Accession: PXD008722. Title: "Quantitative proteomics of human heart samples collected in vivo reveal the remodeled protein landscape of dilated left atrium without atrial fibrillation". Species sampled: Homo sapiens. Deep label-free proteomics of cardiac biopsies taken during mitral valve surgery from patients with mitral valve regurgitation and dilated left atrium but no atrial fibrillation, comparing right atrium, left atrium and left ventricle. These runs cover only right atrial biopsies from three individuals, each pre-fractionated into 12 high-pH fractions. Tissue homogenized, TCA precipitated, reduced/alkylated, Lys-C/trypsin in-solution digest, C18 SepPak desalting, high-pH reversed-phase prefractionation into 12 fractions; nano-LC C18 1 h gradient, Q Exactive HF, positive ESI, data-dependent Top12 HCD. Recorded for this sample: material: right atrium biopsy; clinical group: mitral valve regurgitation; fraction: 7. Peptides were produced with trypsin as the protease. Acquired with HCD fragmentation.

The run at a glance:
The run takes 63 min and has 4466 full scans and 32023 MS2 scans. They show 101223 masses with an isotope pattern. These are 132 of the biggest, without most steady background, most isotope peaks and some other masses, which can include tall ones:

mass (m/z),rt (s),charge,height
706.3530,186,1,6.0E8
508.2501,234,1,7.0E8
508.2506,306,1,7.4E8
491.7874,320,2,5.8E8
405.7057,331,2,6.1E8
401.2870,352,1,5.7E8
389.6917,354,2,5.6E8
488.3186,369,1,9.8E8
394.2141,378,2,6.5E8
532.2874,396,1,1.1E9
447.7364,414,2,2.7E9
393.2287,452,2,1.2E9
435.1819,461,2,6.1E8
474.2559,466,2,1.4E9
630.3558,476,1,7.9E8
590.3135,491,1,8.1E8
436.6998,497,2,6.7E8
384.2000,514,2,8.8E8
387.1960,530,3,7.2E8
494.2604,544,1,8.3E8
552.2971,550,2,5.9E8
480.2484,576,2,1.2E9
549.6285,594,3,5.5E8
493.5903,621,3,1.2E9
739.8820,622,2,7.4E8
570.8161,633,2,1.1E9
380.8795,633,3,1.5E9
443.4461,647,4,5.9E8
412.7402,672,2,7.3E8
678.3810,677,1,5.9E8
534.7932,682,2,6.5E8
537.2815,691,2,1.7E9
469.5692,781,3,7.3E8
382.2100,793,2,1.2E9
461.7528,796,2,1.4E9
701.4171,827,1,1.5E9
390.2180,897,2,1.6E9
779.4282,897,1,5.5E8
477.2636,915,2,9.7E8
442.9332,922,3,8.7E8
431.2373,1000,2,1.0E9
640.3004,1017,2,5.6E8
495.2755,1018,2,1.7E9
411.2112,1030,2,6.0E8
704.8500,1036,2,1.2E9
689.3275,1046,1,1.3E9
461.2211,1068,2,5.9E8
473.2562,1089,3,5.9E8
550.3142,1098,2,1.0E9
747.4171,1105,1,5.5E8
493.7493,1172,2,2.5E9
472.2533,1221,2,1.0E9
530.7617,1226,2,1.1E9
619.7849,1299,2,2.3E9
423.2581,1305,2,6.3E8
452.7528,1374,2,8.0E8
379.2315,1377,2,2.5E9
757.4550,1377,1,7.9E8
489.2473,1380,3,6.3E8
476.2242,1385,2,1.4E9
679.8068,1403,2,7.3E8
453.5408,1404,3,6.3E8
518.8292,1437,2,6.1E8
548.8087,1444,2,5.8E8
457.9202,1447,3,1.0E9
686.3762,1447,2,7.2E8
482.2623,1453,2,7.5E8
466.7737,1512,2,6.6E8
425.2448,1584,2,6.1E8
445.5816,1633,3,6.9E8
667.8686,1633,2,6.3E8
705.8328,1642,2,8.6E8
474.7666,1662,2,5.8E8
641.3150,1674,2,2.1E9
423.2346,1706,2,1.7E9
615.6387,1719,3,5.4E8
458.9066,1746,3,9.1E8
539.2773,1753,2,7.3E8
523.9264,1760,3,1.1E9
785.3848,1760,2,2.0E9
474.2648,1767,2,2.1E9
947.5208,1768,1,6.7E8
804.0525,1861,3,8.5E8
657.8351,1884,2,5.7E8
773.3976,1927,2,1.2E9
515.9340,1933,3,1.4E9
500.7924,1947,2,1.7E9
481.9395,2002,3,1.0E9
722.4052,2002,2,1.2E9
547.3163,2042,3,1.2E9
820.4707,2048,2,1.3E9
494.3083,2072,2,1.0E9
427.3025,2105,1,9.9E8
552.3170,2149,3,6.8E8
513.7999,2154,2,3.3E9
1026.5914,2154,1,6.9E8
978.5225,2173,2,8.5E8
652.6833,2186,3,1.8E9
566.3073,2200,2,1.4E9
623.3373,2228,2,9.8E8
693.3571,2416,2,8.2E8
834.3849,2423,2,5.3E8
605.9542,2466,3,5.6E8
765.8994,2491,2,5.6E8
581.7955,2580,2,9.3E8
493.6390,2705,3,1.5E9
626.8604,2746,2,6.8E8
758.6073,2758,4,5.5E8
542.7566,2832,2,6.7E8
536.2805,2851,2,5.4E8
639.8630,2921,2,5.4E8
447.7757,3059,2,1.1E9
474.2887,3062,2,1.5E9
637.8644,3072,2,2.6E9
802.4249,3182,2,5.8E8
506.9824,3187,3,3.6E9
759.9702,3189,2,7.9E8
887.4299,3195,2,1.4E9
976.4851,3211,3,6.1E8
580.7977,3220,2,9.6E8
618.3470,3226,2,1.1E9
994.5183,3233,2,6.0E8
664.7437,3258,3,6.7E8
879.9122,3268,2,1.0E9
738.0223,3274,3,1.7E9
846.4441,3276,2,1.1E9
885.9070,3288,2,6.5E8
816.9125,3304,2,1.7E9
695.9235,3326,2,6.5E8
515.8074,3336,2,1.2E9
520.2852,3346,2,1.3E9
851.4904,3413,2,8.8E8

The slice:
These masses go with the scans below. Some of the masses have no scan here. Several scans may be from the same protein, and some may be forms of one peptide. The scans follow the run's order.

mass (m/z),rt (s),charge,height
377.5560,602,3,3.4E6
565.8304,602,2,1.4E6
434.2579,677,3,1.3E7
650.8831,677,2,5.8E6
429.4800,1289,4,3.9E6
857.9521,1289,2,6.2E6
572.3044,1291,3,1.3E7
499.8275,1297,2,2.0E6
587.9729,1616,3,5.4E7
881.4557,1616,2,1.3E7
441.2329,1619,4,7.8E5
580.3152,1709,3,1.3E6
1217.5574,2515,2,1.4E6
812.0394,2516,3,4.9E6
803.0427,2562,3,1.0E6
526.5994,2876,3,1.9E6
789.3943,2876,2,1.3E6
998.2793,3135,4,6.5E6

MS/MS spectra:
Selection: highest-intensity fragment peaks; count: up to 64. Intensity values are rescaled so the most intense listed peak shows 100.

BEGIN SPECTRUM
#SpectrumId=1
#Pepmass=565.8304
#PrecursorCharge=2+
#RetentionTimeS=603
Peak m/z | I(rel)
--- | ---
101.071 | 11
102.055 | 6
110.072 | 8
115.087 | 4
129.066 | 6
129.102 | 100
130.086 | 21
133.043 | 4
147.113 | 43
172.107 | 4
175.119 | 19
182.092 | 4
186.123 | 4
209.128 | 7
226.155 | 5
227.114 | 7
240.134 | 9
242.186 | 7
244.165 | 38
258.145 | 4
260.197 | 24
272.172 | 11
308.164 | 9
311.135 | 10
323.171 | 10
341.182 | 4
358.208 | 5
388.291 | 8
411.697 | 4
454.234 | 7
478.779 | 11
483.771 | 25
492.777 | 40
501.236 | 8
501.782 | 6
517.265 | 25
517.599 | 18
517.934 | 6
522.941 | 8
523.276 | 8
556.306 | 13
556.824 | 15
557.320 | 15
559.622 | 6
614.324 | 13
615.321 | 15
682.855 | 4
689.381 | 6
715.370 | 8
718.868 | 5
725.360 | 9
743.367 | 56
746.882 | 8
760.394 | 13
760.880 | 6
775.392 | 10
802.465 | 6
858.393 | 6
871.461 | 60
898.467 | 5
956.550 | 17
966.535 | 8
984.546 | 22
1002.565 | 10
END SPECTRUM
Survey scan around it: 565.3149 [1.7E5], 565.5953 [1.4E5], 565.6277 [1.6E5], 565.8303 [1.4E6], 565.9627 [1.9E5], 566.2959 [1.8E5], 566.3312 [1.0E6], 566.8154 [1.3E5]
Shortlist: {"SRQELEKLK": "almost certain"}
Peak labels: [(101.071, "Q immonium"), (102.055, "E immonium"), (129.102, "y1-H2O"), (130.086, "y1-NH3"), (147.113, "y1"), (227.114, "b2-NH3"), (240.134, "EK-H2O internal"), (242.186, "y2-H2O"), (258.145, "EK internal"), (260.197, "y2"), (388.291, "y3"), (483.771, "b8-H2O++"), (492.777, "b8++"), (501.236, "b4"), (556.824, "prec-H2O++"), (557.320, "prec-NH3++"), (614.324, "b5"), (715.370, "a6"), (725.360, "b6-H2O"), (743.367, "b6"), (871.461, "b7"), (956.550, "a8"), (966.535, "b8-H2O"), (984.546, "b8")]

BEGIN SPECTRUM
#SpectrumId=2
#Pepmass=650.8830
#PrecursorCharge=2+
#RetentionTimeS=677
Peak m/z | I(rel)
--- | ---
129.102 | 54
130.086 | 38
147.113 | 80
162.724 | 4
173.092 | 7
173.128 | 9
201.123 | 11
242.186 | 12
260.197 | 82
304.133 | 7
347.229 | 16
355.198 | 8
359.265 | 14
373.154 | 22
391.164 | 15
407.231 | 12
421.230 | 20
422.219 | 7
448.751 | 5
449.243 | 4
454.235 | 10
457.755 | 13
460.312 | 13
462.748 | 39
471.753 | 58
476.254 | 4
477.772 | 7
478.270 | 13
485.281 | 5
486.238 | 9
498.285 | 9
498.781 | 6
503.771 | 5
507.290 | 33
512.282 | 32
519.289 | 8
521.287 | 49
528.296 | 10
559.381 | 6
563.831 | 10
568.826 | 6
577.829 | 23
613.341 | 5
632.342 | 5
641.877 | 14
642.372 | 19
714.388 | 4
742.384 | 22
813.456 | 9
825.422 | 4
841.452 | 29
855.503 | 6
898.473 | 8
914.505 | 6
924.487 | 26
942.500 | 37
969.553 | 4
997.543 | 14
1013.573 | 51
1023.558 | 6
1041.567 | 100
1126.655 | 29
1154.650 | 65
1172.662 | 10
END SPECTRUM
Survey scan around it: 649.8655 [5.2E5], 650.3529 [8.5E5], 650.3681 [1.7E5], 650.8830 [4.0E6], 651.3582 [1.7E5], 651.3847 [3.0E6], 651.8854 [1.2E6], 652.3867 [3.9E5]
Shortlist: {"AKREQEVTVLK": "almost certain"}
Peak labels: [(129.102, "y1-H2O"), (130.086, "y1-NH3"), (147.113, "y1"), (173.128, "VT-CO internal"), (201.123, "VT internal"), (242.186, "y2-H2O"), (260.197, "y2"), (359.265, "y3"), (421.230, "b7++"), (460.312, "y4"), (462.748, "b8-H2O++"), (471.753, "b8++"), (485.281, "b4"), (512.282, "b9-H2O++"), (521.287, "b9++"), (559.381, "y5"), (568.826, "b10-H2O++"), (577.829, "b10++"), (613.341, "b5"), (641.877, "prec-H2O++"), (642.372, "prec-NH3++"), (714.388, "a6"), (742.384, "b6"), (813.456, "a7"), (841.452, "b7"), (914.505, "a8"), (924.487, "b8-H2O"), (942.500, "b8"), (1013.573, "a9"), (1023.558, "b9-H2O"), (1041.567, "b9"), (1126.655, "a10"), (1154.650, "b10")]

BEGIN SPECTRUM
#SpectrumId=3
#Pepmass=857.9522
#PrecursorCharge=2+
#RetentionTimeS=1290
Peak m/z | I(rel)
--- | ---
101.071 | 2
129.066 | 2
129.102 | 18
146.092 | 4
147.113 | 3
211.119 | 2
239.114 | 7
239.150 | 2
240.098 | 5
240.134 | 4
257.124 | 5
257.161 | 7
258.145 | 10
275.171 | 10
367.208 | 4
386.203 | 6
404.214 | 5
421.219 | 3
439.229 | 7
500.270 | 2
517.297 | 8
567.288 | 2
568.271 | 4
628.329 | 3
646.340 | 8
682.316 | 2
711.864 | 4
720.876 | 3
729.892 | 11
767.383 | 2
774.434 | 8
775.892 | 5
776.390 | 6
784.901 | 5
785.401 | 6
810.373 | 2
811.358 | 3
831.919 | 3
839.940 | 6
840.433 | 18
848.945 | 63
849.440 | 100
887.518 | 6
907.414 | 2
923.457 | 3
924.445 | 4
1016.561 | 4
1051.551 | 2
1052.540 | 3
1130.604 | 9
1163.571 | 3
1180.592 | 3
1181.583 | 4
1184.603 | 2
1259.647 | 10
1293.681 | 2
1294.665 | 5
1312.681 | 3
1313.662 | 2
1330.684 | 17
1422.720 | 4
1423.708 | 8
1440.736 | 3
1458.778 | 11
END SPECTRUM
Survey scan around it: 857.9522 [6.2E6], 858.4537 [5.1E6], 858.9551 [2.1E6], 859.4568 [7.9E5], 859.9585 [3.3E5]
Shortlist: {"QQKAENELKELEQK": "almost certain"}
Peak labels: [(101.071, "a1"), (129.102, "y1-H2O"), (147.113, "y1"), (239.114, "b2-H2O"), (240.098, "b2-NH3"), (257.124, "b2"), (257.161, "y2-H2O"), (258.145, "y2-NH3"), (275.171, "y2"), (367.208, "b3-H2O"), (386.203, "y3-H2O"), (404.214, "y3"), (439.229, "b4-NH3"), (500.270, "y4-NH3"), (517.297, "y4"), (567.288, "b5-H2O"), (568.271, "b5-NH3"), (628.329, "y5-H2O"), (646.340, "y5"), (682.316, "b6-NH3"), (711.864, "b12-H2O++"), (720.876, "b12++"), (729.892, "y12++"), (774.434, "y6"), (775.892, "b13-H2O++"), (776.390, "b13-NH3++"), (784.901, "b13++"), (785.401, "y13-NH3++"), (810.373, "b7-H2O"), (811.358, "b7-NH3"), (848.945, "prec-H2O++"), (849.440, "prec-NH3++"), (887.518, "y7"), (923.457, "b8-H2O"), (924.445, "b8-NH3"), (1016.561, "y8"), (1051.551, "b9-H2O"), (1052.540, "b9-NH3"), (1130.604, "y9"), (1180.592, "b10-H2O"), (1181.583, "b10-NH3"), (1259.647, "y10"), (1293.681, "b11-H2O"), (1294.665, "b11-NH3"), (1312.681, "y11-H2O"), (1313.662, "y11-NH3"), (1330.684, "y11"), (1422.720, "b12-H2O"), (1423.708, "b12-NH3"), (1440.736, "b12"), (1458.778, "y12")]

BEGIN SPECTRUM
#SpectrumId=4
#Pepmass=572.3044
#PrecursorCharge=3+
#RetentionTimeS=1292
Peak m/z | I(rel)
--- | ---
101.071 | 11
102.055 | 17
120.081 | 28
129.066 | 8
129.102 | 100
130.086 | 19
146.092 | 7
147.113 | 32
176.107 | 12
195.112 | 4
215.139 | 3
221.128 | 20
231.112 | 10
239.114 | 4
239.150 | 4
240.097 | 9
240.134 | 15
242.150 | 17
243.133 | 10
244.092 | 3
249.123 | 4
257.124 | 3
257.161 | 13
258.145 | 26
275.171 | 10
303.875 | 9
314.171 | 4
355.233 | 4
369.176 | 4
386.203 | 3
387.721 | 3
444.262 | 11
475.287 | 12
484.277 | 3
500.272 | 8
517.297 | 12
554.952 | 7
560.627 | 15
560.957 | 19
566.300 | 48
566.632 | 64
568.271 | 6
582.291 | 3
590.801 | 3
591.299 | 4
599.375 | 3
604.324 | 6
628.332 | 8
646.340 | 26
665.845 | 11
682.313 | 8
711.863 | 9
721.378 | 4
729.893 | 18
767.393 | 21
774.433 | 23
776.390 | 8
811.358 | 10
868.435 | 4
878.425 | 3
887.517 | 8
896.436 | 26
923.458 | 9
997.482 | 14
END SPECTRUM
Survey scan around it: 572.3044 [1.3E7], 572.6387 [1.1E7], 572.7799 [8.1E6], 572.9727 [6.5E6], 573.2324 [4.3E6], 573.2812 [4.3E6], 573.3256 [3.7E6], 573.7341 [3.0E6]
Same neutral mass as scan 3, at another charge and at about the same time. The peaks in common include scan 3's b2, y1, y2, y4, y5, y6, y7 and y12++.
Shortlist: {"QQKAENELKELEQK": "almost certain"}
Peak labels: [(101.071, "a1"), (102.055, "E immonium"), (129.102, "y1-H2O"), (130.086, "y1-NH3"), (147.113, "y1"), (215.139, "EL-CO internal"), (239.114, "b2-H2O"), (240.097, "b2-NH3"), (243.133, "EL internal"), (244.092, "EN internal"), (257.124, "b2"), (257.161, "y2-H2O"), (258.145, "y2-NH3"), (275.171, "y2"), (386.203, "y3-H2O"), (387.721, "y6++"), (444.262, "y7++"), (500.272, "y4-NH3"), (517.297, "y4"), (566.300, "prec-H2O+++"), (566.632, "prec-NH3+++"), (568.271, "b5-NH3"), (590.801, "b10-H2O++"), (591.299, "b10-NH3++"), (628.332, "y5-H2O"), (646.340, "y5"), (665.845, "y11++"), (682.313, "b6-NH3"), (711.863, "b12-H2O++"), (721.378, "y12-NH3++"), (729.893, "y12++"), (774.433, "y6"), (776.390, "b13-NH3++"), (811.358, "b7-NH3"), (887.517, "y7"), (923.458, "b8-H2O")]

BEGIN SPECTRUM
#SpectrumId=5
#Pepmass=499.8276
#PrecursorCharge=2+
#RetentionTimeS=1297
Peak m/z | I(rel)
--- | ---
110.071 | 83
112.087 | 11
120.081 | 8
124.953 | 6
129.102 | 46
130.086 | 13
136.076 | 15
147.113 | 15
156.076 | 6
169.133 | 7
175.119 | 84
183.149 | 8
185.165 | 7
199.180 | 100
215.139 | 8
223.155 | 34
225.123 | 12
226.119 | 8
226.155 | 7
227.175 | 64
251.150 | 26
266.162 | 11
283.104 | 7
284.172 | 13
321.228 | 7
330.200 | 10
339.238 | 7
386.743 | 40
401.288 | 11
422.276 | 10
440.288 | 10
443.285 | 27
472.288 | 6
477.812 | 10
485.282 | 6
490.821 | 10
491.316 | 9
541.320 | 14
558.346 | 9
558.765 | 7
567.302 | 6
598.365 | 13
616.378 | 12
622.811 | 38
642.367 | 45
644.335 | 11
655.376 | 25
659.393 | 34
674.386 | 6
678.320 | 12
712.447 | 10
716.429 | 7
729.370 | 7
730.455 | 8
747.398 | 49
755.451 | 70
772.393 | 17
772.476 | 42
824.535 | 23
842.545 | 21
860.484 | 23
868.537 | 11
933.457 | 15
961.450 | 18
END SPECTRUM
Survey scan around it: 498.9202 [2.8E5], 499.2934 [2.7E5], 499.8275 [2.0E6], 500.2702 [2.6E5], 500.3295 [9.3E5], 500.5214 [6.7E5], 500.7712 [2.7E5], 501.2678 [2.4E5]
Shortlist: {"LIITQVRR": "almost certain"}
Peak labels: [(112.087, "R-NH3 immonium"), (175.119, "y1"), (199.180, "a2"), (215.139, "IT internal"), (227.175, "b2"), (330.200, "y5++"), (386.743, "y6++"), (443.285, "y7++"), (485.282, "TQVR internal"), (490.821, "prec-H2O++"), (491.316, "prec-NH3++"), (541.320, "y4-NH3"), (558.346, "y4"), (642.367, "y5-NH3"), (659.393, "y5"), (755.451, "y6-NH3"), (772.476, "y6"), (824.535, "b7"), (868.537, "y7-NH3")]

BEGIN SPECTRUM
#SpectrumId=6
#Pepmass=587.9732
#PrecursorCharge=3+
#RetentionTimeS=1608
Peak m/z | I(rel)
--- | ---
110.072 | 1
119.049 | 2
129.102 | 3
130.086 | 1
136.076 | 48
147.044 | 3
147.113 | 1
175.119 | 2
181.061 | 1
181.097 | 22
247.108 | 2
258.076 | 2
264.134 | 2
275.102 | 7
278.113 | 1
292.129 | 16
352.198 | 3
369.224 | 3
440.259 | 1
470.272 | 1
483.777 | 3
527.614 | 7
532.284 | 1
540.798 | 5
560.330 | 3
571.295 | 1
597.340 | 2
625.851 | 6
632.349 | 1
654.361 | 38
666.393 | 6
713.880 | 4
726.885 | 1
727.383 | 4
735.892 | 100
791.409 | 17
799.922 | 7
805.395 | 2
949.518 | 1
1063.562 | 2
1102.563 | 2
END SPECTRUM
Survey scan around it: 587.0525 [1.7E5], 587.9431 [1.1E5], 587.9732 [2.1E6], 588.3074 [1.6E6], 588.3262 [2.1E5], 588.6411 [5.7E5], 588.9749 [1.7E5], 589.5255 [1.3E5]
Shortlist: {"YQYGGLNSGRPVTPPR": "almost certain"}
Peak labels: [(136.076, "Y immonium"), (175.119, "y1"), (264.134, "a2"), (275.102, "b2-NH3"), (278.113, "YGG internal"), (292.129, "b2"), (352.198, "y3-NH3"), (369.224, "y3"), (440.259, "y8++"), (470.272, "y4"), (483.777, "y9++"), (532.284, "y10-NH3++"), (540.798, "y10++"), (597.340, "y11++"), (625.851, "y12++"), (654.361, "y13++"), (666.393, "y6"), (726.885, "y14-H2O++"), (727.383, "y14-NH3++"), (735.892, "y14++"), (791.409, "y15-NH3++"), (799.922, "y15++"), (949.518, "y9-NH3"), (1063.562, "y10-NH3")]

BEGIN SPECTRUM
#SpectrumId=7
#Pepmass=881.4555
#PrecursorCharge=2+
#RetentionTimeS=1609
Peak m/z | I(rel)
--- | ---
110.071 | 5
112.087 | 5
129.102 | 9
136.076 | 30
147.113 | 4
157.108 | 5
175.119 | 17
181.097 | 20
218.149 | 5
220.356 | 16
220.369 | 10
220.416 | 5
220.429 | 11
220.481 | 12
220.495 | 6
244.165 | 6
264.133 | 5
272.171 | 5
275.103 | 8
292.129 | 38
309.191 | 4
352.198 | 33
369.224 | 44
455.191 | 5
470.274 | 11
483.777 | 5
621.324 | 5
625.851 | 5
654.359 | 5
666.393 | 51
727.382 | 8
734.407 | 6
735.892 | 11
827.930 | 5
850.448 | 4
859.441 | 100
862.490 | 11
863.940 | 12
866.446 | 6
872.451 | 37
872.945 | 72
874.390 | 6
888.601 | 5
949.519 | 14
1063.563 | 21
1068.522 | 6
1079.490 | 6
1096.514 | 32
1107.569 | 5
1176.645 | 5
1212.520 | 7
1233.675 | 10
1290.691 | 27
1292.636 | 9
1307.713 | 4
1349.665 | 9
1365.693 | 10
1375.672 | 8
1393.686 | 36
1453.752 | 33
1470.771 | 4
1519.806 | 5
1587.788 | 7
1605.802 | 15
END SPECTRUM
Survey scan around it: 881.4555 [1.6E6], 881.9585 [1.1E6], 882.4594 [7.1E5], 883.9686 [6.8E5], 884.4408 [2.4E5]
The same neutral mass as scan 6, at another charge and at about the same time. Shared peaks include that scan's y1, y3, y4, y6, y9++, y12++, y13++ and y14++.
Shortlist: {"YQYGGLNSGRPVTPPR": "almost certain"}
Peak labels: [(112.087, "R-NH3 immonium"), (136.076, "Y immonium"), (157.108, "y1-H2O"), (175.119, "y1"), (264.133, "a2"), (272.171, "y2"), (275.103, "b2-NH3"), (292.129, "b2"), (352.198, "y3-NH3"), (369.224, "y3"), (455.191, "b3"), (470.274, "y4"), (483.777, "y9++"), (625.851, "y12++"), (654.359, "y13++"), (666.393, "y6"), (727.382, "y14-NH3++"), (735.892, "y14++"), (862.490, "y8-NH3"), (872.451, "prec-H2O++"), (872.945, "prec-NH3++"), (949.519, "y9-NH3"), (1063.563, "y10-NH3"), (1068.522, "a10"), (1079.490, "b10-NH3"), (1096.514, "b10"), (1176.645, "y11-NH3"), (1233.675, "y12-NH3"), (1290.691, "y13-NH3"), (1292.636, "b12"), (1307.713, "y13"), (1365.693, "a13"), (1375.672, "b13-H2O"), (1393.686, "b13"), (1453.752, "y14-NH3"), (1470.771, "y14"), (1587.788, "b15")]

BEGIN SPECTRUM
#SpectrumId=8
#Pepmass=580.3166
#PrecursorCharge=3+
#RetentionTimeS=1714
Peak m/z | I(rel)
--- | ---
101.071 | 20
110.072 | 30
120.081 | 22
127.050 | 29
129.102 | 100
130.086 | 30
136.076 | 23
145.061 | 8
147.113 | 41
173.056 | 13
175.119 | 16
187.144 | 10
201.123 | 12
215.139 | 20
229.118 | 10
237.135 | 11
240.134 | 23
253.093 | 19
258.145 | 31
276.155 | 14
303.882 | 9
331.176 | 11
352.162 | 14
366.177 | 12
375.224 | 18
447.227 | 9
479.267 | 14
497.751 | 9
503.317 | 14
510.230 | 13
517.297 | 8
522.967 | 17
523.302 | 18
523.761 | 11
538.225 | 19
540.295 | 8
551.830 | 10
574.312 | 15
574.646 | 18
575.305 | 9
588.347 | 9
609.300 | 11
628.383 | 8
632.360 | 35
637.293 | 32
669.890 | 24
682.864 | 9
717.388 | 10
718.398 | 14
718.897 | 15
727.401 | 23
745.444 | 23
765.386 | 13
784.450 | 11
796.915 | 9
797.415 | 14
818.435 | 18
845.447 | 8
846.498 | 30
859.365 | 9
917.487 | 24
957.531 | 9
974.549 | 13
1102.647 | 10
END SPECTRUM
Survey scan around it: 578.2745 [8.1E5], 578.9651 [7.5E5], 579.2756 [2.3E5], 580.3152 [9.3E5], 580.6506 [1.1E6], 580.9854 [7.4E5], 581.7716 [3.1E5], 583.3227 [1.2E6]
Shortlist: {"GDIDHVKQTLEKVEK": "almost certain"}
Peak labels: [(101.071, "Q immonium"), (110.072, "H immonium"), (129.102, "y1-H2O"), (130.086, "y1-NH3"), (145.061, "a2"), (147.113, "y1"), (173.056, "b2"), (187.144, "TL-CO internal"), (201.123, "DI-CO internal"), (215.139, "TL internal"), (229.118, "DI internal"), (237.135, "HV internal"), (253.093, "DH internal"), (258.145, "a3"), (276.155, "y2"), (352.162, "DHV internal"), (366.177, "IDH internal"), (375.224, "y3"), (447.227, "b8++"), (479.267, "y8-NH3++"), (497.751, "b9++"), (503.317, "y4"), (510.230, "a5"), (522.967, "y13+++"), (523.302, "y13+++ M+1"), (538.225, "b5"), (551.830, "y9++"), (574.312, "prec-H2O+++"), (574.646, "prec-NH3+++"), (609.300, "a6"), (632.360, "y5"), (637.293, "b6"), (669.890, "y11++"), (682.864, "b12++"), (718.398, "y12-H2O++"), (718.897, "y12-H2O++ M+1"), (727.401, "y12++"), (745.444, "y6"), (765.386, "b7"), (796.915, "b14++"), (797.415, "b14++ M+1"), (846.498, "y7"), (957.531, "y8-NH3"), (974.549, "y8"), (1102.647, "y9")]

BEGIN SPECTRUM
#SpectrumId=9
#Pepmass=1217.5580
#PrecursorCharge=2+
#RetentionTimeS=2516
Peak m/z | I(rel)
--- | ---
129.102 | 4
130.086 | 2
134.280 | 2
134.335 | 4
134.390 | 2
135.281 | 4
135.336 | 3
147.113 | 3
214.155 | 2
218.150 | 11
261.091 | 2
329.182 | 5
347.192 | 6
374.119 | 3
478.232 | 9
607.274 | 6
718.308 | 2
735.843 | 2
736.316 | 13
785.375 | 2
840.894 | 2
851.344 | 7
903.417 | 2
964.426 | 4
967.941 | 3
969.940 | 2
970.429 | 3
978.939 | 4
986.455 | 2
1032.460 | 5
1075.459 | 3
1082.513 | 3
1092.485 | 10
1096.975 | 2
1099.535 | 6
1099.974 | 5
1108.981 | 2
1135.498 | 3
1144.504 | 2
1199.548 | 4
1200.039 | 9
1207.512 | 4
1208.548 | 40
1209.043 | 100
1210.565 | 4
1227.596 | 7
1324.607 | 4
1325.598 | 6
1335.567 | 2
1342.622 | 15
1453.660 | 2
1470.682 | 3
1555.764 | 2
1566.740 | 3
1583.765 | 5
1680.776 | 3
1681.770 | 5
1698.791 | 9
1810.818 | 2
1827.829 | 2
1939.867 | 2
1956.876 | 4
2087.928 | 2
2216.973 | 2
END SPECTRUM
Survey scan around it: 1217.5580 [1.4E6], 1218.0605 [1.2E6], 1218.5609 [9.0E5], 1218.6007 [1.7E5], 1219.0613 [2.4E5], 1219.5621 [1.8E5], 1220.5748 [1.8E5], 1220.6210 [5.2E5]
Shortlist: {"QLEEERNSLQDQLDEEMEAK": "almost certain"}
Peak labels: [(129.102, "y1-H2O"), (130.086, "y1-NH3"), (147.113, "y1"), (214.155, "a2"), (218.150, "y2"), (261.091, "EM internal"), (329.182, "y3-H2O"), (347.192, "y3"), (374.119, "DEE internal"), (478.232, "y4"), (607.274, "y5"), (718.308, "y6-H2O"), (735.843, "b12++"), (736.316, "y6"), (785.375, "b6"), (840.894, "b14-H2O++"), (851.344, "y7"), (903.417, "y15++"), (964.426, "y8"), (967.941, "y16++"), (969.940, "b16-H2O++"), (970.429, "b16-NH3++"), (978.939, "b16++"), (986.455, "b8"), (1032.460, "y17++"), (1075.459, "y9-NH3"), (1082.513, "b9-NH3"), (1092.485, "y9"), (1096.975, "y18++"), (1099.535, "b9"), (1099.974, "b18-H2O++"), (1108.981, "b18++"), (1135.498, "b19-H2O++"), (1144.504, "b19++"), (1207.512, "y10"), (1208.548, "prec-H2O++"), (1209.043, "prec-NH3++"), (1210.565, "b10-NH3"), (1227.596, "b10"), (1324.607, "b11-H2O"), (1325.598, "b11-NH3"), (1335.567, "y11"), (1342.622, "b11"), (1453.660, "b12-NH3"), (1470.682, "b12"), (1555.764, "a13"), (1566.740, "b13-NH3"), (1583.765, "b13"), (1680.776, "b14-H2O"), (1681.770, "b14-NH3"), (1698.791, "b14"), (1810.818, "b15-NH3"), (1827.829, "b15"), (1956.876, "b16"), (2087.928, "b17"), (2216.973, "b18")]

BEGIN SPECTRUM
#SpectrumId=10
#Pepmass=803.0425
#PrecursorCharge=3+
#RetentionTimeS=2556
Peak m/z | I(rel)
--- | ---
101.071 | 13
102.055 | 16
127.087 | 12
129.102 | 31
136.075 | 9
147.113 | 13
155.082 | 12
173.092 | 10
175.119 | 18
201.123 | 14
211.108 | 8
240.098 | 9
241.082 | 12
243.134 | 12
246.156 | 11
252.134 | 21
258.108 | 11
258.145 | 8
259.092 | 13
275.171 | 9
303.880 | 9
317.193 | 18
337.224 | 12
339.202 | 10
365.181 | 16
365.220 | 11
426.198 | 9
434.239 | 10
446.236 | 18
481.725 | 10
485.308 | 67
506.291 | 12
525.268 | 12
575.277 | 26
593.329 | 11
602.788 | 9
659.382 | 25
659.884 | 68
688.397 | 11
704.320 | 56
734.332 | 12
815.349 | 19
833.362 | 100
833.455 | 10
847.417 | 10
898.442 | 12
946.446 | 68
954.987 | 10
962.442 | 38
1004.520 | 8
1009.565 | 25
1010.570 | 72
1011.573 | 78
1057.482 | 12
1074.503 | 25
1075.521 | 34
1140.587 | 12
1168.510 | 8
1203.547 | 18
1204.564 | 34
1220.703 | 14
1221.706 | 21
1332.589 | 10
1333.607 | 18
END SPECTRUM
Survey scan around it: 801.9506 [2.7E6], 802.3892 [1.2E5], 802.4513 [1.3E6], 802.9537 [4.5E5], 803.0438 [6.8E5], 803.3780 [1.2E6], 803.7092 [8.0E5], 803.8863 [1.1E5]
Shortlist: {"KMAQQM[Oxidation]LDLEEQLEEEEAAR": "about even", "KM[Oxidation]AQQMLDLEEQLEEEEAAR": "about even"}
The peaks do not settle the modification site.
Peak labels for the leading candidate: [(101.071, "Q immonium"), (102.055, "E immonium"), (175.119, "y1"), (240.098, "EQ-H2O internal"), (241.082, "EE-H2O internal"), (243.134, "LE internal"), (246.156, "y2"), (258.108, "EQ internal"), (259.092, "EE internal"), (317.193, "y3"), (446.236, "y4"), (481.725, "b8++"), (575.277, "y5"), (602.788, "b10++"), (704.320, "y6"), (734.332, "b6"), (815.349, "y7-H2O"), (833.362, "y7"), (847.417, "b7"), (898.442, "b8-CH4SO"), (946.446, "y8"), (962.442, "b8"), (1057.482, "y9-NH3"), (1074.503, "y9"), (1075.521, "b9"), (1203.547, "y10"), (1204.564, "b10"), (1332.589, "y11"), (1333.607, "b11")]

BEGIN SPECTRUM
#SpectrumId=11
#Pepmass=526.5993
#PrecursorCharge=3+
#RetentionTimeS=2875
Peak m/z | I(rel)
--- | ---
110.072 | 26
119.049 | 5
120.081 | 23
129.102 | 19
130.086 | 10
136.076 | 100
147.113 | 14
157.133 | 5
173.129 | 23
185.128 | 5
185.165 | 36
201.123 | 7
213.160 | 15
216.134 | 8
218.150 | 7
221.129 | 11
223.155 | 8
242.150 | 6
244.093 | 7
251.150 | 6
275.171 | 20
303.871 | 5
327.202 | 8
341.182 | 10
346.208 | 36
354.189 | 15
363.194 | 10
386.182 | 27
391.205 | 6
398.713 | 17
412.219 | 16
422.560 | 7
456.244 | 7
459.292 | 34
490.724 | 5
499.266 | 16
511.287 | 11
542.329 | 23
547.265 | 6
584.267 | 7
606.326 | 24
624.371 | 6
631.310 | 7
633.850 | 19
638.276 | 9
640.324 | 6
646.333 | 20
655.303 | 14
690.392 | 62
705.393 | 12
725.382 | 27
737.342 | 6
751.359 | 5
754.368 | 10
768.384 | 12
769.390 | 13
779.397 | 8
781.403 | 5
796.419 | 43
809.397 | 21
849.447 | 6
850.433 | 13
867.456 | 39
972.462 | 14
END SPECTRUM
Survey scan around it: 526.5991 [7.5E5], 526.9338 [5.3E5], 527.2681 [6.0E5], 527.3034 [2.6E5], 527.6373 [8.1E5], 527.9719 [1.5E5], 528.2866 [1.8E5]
Shortlist: {"TFHIFYYM[Oxidation]IAGAK": "almost certain"}
Peak labels: [(110.072, "H immonium"), (120.081, "F immonium"), (129.102, "y1-H2O"), (130.086, "y1-NH3"), (136.076, "Y immonium"), (147.113, "y1"), (157.133, "IA-CO internal"), (185.128, "IA internal"), (201.123, "y2-NH3"), (218.150, "y2"), (221.129, "a2"), (223.155, "HI-CO internal"), (242.150, "IAG internal"), (251.150, "HI internal"), (275.171, "y3"), (346.208, "y4"), (386.182, "b3"), (459.292, "y5"), (499.266, "b4"), (542.329, "y6-CH4SO"), (606.326, "y6"), (646.333, "b5"), (705.393, "y7-CH4SO"), (769.390, "y7"), (781.403, "a6"), (809.397, "b6"), (972.462, "b7")]

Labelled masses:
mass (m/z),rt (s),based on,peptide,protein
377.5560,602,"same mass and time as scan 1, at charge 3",SRQELEKLK,MYH11
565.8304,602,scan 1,SRQELEKLK,MYH11
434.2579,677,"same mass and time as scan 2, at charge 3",AKREQEVTVLK,MYH11
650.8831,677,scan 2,AKREQEVTVLK,MYH11
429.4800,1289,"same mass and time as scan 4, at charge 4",QQKAENELKELEQK,MYH11
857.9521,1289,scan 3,QQKAENELKELEQK,MYH11
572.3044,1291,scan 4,QQKAENELKELEQK,MYH11
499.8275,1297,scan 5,LIITQVRR,LRPPRC
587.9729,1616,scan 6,YQYGGLNSGRPVTPPR,PPP1CB
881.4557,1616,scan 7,YQYGGLNSGRPVTPPR,PPP1CB
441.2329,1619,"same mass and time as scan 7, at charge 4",YQYGGLNSGRPVTPPR,PPP1CB
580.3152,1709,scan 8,GDIDHVKQTLEKVEK,LRPPRC
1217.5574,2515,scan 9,QLEEERNSLQDQLDEEMEAK,MYH11
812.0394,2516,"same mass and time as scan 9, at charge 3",QLEEERNSLQDQLDEEMEAK,MYH11
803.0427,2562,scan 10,KMAQQM[Oxidation]LDLEEQLEEEEAAR (site uncertain),MYH11
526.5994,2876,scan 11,TFHIFYYM[Oxidation]IAGAK,MYH11
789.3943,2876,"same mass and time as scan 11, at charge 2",TFHIFYYM[Oxidation]IAGAK,MYH11
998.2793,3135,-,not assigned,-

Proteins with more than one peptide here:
- Scans 1, 2, 3, 4, 9, 10 and 11: 6 peptides of Myosin-11 (MYH11, P35749). These scans cover residues 280-292, 868-881, 947-966, 1049-1057, 1170-1180 and 1340-1359 of its 1972 residues.
- Scans 5 and 8: 2 peptides of Leucine-rich PPR motif-containing protein, mitochondrial (LRPPRC, P42704). These scans cover residues 281-295 and 1110-1117 of its 1394 residues.